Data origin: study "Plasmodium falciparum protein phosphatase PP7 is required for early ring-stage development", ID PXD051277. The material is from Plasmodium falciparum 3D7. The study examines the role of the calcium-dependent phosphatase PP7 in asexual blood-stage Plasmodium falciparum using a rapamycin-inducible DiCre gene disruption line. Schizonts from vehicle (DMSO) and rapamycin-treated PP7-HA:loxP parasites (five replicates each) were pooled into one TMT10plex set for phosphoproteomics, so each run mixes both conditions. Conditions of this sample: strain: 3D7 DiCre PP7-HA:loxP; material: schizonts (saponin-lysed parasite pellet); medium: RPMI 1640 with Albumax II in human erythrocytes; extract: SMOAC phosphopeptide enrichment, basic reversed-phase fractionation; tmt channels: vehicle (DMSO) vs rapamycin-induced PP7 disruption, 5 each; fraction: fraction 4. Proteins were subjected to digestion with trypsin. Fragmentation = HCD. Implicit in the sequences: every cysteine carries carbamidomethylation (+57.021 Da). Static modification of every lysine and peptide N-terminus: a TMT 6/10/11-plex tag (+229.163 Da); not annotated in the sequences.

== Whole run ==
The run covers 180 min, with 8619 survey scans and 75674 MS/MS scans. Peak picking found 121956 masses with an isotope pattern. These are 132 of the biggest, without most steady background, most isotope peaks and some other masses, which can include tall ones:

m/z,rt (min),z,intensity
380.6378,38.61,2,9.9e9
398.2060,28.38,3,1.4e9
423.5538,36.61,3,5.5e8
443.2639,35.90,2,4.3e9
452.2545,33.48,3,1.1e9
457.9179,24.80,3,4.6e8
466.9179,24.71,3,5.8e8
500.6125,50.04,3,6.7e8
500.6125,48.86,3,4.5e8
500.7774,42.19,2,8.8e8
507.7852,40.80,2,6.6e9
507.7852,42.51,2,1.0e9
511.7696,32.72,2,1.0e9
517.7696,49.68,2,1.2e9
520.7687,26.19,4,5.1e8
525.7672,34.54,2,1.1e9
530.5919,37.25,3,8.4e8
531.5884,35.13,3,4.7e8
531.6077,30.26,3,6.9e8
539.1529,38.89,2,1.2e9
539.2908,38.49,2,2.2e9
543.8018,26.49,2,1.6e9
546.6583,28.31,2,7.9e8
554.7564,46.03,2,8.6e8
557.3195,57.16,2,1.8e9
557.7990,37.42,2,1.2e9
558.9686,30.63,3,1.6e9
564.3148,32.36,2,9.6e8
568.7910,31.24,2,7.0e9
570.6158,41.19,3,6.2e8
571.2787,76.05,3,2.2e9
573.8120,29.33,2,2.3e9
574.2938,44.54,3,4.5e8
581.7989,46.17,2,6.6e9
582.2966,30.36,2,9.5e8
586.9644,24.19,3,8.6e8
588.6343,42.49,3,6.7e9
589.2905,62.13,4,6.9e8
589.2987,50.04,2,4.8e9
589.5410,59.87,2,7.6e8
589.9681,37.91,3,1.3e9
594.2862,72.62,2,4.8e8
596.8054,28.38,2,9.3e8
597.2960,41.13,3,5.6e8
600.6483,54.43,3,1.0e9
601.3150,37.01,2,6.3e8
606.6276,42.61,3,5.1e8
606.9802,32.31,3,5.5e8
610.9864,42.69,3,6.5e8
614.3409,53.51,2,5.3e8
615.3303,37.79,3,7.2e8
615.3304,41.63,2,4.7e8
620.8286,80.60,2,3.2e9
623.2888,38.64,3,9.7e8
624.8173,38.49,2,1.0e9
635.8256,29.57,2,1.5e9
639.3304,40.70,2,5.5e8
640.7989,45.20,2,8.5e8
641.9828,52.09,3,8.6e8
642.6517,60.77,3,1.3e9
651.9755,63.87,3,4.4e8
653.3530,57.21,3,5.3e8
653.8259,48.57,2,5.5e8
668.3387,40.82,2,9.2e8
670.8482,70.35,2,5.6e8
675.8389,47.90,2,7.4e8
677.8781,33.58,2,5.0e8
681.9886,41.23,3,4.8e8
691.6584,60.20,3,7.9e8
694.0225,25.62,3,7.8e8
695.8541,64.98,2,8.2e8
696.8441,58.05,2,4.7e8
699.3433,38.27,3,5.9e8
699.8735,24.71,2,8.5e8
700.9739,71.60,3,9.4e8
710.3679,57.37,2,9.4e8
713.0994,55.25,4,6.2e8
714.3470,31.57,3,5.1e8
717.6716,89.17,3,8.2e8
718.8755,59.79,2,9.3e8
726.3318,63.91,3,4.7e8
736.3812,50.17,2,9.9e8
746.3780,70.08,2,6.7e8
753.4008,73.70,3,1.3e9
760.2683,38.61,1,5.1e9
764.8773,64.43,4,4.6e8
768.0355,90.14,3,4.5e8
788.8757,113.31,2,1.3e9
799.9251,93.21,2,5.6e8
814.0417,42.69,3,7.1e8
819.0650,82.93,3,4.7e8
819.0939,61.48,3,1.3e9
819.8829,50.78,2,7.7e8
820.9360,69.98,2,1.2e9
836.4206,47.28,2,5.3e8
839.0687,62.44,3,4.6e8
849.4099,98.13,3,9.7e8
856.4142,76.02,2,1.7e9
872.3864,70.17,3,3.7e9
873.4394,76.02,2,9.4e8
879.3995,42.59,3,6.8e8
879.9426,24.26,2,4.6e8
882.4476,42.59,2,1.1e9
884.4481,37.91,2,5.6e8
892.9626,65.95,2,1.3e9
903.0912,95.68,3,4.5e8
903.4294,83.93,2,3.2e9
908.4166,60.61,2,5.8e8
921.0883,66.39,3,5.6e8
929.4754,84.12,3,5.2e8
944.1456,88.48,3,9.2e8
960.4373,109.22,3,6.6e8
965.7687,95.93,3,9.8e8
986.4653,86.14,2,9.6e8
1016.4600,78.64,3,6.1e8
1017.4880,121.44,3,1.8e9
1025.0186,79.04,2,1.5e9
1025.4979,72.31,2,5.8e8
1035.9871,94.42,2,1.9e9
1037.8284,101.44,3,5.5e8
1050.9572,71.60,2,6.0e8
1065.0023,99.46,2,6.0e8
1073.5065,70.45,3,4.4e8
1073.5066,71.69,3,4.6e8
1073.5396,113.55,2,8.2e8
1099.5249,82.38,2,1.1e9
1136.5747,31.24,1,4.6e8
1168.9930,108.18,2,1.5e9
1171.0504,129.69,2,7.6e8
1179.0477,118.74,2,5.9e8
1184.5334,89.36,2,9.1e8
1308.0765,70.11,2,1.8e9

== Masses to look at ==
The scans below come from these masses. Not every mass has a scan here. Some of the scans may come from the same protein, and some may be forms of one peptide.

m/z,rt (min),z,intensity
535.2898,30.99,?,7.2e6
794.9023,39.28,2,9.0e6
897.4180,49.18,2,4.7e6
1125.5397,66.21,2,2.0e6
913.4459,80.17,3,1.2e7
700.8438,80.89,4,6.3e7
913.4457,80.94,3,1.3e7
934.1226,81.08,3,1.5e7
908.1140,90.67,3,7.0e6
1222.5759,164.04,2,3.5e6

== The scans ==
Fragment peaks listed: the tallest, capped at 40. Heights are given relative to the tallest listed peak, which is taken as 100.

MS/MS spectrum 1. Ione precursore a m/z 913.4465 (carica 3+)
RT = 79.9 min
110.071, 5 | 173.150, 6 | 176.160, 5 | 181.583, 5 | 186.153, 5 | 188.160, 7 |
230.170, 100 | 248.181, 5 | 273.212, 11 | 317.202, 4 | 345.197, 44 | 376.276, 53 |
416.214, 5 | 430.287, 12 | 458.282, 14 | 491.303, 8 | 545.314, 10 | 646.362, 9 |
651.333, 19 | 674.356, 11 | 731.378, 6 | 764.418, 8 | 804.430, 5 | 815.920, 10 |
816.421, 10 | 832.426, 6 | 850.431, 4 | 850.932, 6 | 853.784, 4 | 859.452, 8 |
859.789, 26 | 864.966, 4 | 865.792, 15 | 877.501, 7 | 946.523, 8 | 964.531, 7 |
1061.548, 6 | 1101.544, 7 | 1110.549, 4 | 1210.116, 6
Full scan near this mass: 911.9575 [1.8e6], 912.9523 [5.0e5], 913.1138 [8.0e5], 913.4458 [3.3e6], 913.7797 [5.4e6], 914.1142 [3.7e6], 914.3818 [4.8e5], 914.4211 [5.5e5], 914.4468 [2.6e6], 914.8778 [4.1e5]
ID: DISEGTM[Oxidation]NKEDS[Phospho]LICDK, firm
Source protein: Ubiquitin-like protein, putative (PF3D7_1132000, Q8II45)
Labelled peaks: 230.170 whole tag, 376.276 y1+, 345.197 b1+, 651.333 y3+, 458.282 b2+, 430.287 a2+, 674.356 b4+, 545.314 b3+, 646.362 a4+, 491.303 y2+, 764.418 y4+, 946.523 y6-H3PO4+, 877.501 y5+, 832.426 b6+, 731.378 b5+, 1061.548 y7-H3PO4+, 804.430 a6+, 317.202 a1+

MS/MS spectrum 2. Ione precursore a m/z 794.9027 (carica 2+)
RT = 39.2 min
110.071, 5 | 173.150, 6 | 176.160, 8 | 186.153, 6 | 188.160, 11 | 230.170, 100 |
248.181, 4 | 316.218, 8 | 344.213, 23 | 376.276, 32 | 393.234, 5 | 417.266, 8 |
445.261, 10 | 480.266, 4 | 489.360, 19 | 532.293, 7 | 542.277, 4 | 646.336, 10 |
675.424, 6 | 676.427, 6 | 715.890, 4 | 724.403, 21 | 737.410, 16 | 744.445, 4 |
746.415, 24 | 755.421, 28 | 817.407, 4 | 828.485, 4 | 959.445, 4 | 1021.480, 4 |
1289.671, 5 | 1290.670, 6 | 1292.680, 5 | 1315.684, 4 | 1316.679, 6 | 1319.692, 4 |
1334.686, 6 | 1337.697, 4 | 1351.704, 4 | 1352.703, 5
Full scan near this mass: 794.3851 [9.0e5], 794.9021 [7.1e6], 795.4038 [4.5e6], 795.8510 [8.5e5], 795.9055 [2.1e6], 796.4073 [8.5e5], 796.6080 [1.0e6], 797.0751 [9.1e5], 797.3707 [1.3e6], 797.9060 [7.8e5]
ID: NTSNTS[Phospho]GELK, fair; else NTSNT[Phospho]SGELK, speculative
The site of the modification is ambiguous.
Source protein: Uncharacterized protein (PF3D7_1313800, C0H5B3)
Labelled peaks, assuming the first: 230.170 whole tag, 376.276 y1+, 344.213 b1+, 489.360 y2+, 646.336 b4+, 445.261 b2+, 316.218 a1+, 417.266 a2+, 532.293 b3+, 675.424 y4+, 744.445 y5-H3PO4+

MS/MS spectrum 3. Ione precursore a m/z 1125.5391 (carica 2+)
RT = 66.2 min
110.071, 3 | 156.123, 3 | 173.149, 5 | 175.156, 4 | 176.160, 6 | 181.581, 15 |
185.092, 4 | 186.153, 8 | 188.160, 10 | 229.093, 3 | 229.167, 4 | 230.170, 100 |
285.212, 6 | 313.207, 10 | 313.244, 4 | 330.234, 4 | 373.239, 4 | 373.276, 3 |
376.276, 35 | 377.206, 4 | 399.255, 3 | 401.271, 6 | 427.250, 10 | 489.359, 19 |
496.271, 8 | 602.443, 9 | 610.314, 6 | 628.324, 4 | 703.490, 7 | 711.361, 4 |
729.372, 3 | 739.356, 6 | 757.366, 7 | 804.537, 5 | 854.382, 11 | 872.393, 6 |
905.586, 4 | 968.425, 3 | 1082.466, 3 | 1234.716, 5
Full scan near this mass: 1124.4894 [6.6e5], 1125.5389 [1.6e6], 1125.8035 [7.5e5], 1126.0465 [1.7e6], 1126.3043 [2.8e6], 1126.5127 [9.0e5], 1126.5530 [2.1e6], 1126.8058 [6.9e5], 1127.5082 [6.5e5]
ID: FY[Phospho]AYNNICIYENK, tentative; else FYAY[Phospho]NNICIYENK, speculative
The site of the modification is ambiguous.
Source protein: Uncharacterized protein (PF3D7_0811700, Q8IAV2), if the peptide is right
Labelled peaks, assuming the first: 230.170 whole tag, 376.276 y1+, 854.382 b4+, 968.425 b5+, 1082.466 b6+

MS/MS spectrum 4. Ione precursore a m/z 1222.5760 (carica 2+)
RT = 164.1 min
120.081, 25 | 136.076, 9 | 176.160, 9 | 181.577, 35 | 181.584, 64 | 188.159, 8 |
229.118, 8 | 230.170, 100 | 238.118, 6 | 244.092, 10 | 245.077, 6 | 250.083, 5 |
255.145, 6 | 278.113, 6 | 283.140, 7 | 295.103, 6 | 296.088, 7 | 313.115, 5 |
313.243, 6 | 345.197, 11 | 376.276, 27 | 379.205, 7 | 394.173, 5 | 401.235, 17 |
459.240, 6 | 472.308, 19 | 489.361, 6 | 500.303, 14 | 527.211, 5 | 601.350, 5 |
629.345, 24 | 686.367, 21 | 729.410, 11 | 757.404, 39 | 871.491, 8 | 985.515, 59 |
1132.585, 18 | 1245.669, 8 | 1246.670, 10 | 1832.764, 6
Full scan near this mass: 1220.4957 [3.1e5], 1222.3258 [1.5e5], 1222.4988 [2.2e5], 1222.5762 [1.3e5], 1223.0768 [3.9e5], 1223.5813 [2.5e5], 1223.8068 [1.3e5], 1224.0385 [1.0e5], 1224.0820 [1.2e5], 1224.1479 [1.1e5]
ID: GNVEGAIDFLLLDES[Phospho]NVNES, fair; else GNVEGAIDFLLLDESNVNES[Phospho], speculative
The site of the modification is ambiguous.
Source protein: Ubiquitin-like protein, putative (PF3D7_1132000, Q8II45)
Labelled peaks, assuming the first: 230.170 whole tag, 985.515 b8+, 757.404 b6+, 120.081 immonium F, 629.345 b4+, 686.367 b5+, 472.308 a3+, 1132.585 b9+, 401.235 b2+, 500.303 b3+, 729.410 a6+, 1246.670 b10+ iso1, 1245.669 b10+, 601.350 a4+

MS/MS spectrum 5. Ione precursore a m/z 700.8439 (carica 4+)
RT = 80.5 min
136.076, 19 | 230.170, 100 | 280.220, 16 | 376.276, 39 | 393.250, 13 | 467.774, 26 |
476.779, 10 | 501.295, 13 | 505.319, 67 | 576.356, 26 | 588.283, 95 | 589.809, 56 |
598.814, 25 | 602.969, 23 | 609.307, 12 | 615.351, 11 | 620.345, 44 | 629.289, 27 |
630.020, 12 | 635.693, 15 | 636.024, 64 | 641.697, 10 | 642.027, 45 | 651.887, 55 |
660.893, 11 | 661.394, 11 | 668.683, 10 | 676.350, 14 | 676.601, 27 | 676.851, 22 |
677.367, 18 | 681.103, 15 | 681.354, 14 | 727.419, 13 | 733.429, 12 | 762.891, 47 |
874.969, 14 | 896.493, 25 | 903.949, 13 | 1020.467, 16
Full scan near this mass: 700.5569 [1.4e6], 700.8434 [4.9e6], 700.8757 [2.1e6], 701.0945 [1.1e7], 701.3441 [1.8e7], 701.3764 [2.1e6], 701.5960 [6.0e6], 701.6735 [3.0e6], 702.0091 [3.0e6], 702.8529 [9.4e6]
ID: KYS[Phospho]DEDIRDEDYIDEK, good
Source protein: Uncharacterized protein (PF3D7_1313800, C0H5B3)
Labelled peaks: 230.170 whole tag, 505.319 y2+, 589.809 b6-H3PO4++, 762.891 y10++, 620.345 y3+, 376.276 y1+, 676.601 prec-H3PO4++++ iso1, 467.774 b4-H3PO4++, 896.493 y5+, 676.851 prec-H3PO4++++ iso2, 136.076 immonium Y, 676.350 prec-H3PO4++++, 903.949 b11-H3PO4++, 733.429 y4+

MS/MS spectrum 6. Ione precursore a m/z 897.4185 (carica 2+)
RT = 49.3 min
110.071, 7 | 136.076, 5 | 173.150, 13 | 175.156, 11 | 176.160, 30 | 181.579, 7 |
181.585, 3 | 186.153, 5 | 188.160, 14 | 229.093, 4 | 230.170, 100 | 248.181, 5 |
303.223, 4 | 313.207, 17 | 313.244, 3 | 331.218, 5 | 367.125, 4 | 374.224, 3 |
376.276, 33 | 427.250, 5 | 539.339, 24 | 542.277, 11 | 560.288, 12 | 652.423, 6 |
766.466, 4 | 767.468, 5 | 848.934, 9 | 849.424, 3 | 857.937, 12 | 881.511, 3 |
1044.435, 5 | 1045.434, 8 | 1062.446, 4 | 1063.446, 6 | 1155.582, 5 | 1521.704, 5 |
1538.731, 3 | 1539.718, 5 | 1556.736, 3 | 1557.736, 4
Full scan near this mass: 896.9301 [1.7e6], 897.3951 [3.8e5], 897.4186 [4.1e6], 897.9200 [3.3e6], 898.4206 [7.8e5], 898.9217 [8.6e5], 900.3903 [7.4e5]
ID: T[Phospho]NDCNNNIYK, firm
Source protein: Ubiquitin-like protein, putative (PF3D7_1132000, Q8II45)
Labelled peaks: 230.170 whole tag, 376.276 y1+, 539.339 y2+, 542.277 b3-H3PO4+, 652.423 y3+, 1044.435 b7-H3PO4+, 136.076 immonium Y, 427.250 b2-H3PO4+, 766.466 y4+

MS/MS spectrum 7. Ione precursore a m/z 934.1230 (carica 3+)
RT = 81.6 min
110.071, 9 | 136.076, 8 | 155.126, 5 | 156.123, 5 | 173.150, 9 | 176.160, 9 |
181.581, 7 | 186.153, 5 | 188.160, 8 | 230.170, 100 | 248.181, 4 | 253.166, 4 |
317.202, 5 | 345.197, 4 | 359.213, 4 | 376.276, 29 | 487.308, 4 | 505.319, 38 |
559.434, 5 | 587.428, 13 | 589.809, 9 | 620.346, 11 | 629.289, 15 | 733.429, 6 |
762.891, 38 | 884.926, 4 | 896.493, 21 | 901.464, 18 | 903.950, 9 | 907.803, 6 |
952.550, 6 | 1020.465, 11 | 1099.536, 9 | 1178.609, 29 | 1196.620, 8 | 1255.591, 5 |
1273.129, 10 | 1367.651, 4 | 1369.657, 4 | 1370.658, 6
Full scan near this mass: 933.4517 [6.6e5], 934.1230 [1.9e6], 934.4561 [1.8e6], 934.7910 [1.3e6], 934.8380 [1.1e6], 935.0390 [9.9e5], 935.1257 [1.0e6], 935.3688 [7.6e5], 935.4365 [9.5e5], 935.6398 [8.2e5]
Same neutral mass as scan 5, at another charge. Shared peaks include that scan's y1+, y2+, y3+, y4+, y5+ and y10++.
ID: KYS[Phospho]DEDIRDEDYIDEK, firm
Source protein: Uncharacterized protein (PF3D7_1313800, C0H5B3)
Labelled peaks: 230.170 whole tag, 505.319 y2+, 762.891 y10++, 1178.609 b6-H3PO4+, 376.276 y1+, 896.493 y5+, 901.464 prec-H3PO4+++, 587.428 b1+, 620.346 y3+, 903.950 b11-H3PO4++, 589.809 b6-H3PO4++, 1099.536 b14-H3PO4++, 136.076 immonium Y, 733.429 y4+, 559.434 a1+, 1255.591 y8+, 884.926 y12++, 487.308 y2-H2O+, 253.166 y2++

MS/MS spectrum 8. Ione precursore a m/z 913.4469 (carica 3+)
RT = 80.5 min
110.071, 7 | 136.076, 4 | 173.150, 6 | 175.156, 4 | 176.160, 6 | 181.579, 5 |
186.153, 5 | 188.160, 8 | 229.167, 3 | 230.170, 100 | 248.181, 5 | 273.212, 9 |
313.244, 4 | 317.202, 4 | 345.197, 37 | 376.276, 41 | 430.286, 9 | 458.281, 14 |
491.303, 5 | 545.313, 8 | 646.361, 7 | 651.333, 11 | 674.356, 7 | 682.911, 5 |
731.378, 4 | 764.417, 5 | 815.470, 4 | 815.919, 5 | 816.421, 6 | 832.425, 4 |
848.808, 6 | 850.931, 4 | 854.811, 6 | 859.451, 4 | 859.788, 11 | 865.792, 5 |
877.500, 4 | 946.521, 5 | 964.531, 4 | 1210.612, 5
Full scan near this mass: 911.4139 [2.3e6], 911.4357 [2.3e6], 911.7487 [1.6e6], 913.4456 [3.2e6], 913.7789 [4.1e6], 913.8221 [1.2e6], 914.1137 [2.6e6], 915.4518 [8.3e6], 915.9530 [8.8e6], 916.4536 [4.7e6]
The same precursor as scan 1. The peaks in common include that scan's b4+, b5+, b6+, y1+, y2+, y3+, y4+ and y5+.
ID: DISEGTM[Oxidation]NKEDS[Phospho]LICDK, good
Source protein: Ubiquitin-like protein, putative (PF3D7_1132000, Q8II45)
Labelled peaks: 230.170 whole tag, 376.276 y1+, 345.197 b1+, 458.281 b2+, 651.333 y3+, 430.286 a2+, 545.313 b3+, 646.361 a4+, 674.356 b4+, 946.521 y6-H3PO4+, 764.417 y4+, 491.303 y2+, 832.425 b6+, 731.378 b5+, 317.202 a1+, 877.500 y5+

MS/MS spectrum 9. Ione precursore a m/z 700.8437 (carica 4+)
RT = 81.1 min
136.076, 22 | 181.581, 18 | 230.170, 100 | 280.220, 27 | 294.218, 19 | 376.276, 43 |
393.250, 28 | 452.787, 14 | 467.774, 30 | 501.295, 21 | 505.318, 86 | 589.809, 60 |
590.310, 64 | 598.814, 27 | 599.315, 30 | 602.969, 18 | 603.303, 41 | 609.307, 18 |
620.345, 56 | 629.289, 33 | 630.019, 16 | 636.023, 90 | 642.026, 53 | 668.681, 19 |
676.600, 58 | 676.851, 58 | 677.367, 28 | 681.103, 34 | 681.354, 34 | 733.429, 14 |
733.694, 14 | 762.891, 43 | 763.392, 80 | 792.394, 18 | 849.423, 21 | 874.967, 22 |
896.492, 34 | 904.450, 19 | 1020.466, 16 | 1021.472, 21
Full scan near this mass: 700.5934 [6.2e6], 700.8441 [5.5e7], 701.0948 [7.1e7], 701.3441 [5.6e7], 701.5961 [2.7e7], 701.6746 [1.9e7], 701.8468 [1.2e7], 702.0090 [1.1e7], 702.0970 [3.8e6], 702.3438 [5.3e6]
Same precursor as scan 5. Recurring here: that scan's y1+, y2+, y3+, y4+, y5+ and y10++.
ID: KYS[Phospho]DEDIRDEDYIDEK, firm
Source protein: Uncharacterized protein (PF3D7_1313800, C0H5B3)
Labelled peaks: 230.170 whole tag, 505.318 y2+, 590.310 b6-H3PO4++ iso1, 589.809 b6-H3PO4++, 620.345 y3+, 762.891 y10++, 376.276 y1+, 896.492 y5+, 467.774 b4-H3PO4++, 136.076 immonium Y, 294.218 b1++, 733.429 y4+

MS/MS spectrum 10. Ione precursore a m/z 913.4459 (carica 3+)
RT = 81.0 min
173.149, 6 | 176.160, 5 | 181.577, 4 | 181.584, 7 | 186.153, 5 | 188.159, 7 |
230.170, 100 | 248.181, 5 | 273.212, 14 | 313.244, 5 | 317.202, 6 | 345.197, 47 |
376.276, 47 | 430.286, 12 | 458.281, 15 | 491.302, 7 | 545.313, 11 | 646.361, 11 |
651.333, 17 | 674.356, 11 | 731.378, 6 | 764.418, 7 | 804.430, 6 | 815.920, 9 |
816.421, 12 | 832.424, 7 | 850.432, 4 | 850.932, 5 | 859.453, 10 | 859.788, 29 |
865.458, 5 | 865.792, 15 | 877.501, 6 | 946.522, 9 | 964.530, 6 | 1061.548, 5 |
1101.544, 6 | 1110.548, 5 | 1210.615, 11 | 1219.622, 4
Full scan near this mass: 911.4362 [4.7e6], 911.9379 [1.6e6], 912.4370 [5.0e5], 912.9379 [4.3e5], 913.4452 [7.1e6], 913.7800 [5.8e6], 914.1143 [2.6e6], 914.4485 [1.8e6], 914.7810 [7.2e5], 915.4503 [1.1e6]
The same precursor as scan 1. The peaks in common include that scan's b4+, b5+, b6+, y1+, y2+, y3+, y4+ and y5+.
ID: DISEGTM[Oxidation]NKEDS[Phospho]LICDK, firm
Source protein: Ubiquitin-like protein, putative (PF3D7_1132000, Q8II45)
Labelled peaks: 230.170 whole tag, 376.276 y1+, 345.197 b1+, 651.333 y3+, 458.281 b2+, 430.286 a2+, 545.313 b3+, 674.356 b4+, 646.361 a4+, 946.522 y6-H3PO4+, 764.418 y4+, 491.302 y2+, 832.424 b6+, 877.501 y5+, 804.430 a6+, 731.378 b5+, 317.202 a1+, 1061.548 y7-H3PO4+

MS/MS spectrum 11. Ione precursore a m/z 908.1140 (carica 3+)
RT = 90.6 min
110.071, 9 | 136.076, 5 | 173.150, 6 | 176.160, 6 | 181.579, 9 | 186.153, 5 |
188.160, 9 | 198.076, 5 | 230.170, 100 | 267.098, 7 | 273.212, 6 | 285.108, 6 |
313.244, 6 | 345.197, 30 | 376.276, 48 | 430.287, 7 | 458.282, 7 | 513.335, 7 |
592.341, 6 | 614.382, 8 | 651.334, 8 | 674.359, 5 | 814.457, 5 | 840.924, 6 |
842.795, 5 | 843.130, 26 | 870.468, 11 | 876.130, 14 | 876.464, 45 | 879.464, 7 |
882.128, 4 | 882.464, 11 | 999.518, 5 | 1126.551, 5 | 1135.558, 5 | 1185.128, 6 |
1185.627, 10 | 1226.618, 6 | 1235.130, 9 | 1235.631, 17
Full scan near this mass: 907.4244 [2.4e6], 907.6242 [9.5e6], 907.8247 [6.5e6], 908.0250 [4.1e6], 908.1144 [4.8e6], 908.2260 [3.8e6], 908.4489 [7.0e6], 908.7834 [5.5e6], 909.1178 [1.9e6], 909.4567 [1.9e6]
ID: DISEGT[Phospho]MNKEDSLICDK, tentative; else DISEGTMNKEDS[Phospho]LICDK, speculative; else DIS[Phospho]EGTMNKEDSLICDK, speculative
The site of the modification is ambiguous.
Source protein: Ubiquitin-like protein, putative (PF3D7_1132000, Q8II45)
Labelled peaks, assuming the first: 230.170 whole tag, 376.276 y1+, 345.197 b1+, 651.334 y3+, 458.282 b2+, 430.287 a2+, 674.359 b4+

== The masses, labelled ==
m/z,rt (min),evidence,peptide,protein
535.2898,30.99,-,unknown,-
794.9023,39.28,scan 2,NTSNTS[Phospho]GELK (site uncertain),Uncharacterized protein (C0H5B3)
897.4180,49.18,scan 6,T[Phospho]NDCNNNIYK,"Ubiquitin-like protein, putative (Q8II45)"
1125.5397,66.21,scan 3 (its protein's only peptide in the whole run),FY[Phospho]AYNNICIYENK (only a guess),"Uncharacterized protein (Q8IAV2), if the peptide is right (rests on one peptide)"
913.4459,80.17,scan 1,DISEGTM[Oxidation]NKEDS[Phospho]LICDK,"Ubiquitin-like protein, putative (Q8II45)"
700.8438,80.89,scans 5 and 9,KYS[Phospho]DEDIRDEDYIDEK,Uncharacterized protein (C0H5B3)
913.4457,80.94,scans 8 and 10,DISEGTM[Oxidation]NKEDS[Phospho]LICDK,"Ubiquitin-like protein, putative (Q8II45)"
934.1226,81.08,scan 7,KYS[Phospho]DEDIRDEDYIDEK,Uncharacterized protein (C0H5B3)
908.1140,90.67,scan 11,DISEGT[Phospho]MNKEDSLICDK (site uncertain),"Ubiquitin-like protein, putative (Q8II45)"
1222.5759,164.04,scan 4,GNVEGAIDFLLLDES[Phospho]NVNES (site uncertain),"Ubiquitin-like protein, putative (Q8II45)"

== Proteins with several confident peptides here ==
- Scans 1, 4, 6, 8, 10 and 11: 3 peptides of Ubiquitin-like protein, putative (PF3D7_1132000, Q8II45). These scans cover residues 102-118, 182-191 and 863-882 of its 882 residues.
- Scans 2, 5, 7 and 9: 2 peptides of Uncharacterized protein (PF3D7_1313800, C0H5B3). These scans cover residues 125-134 and 316-331 of its 3411 residues.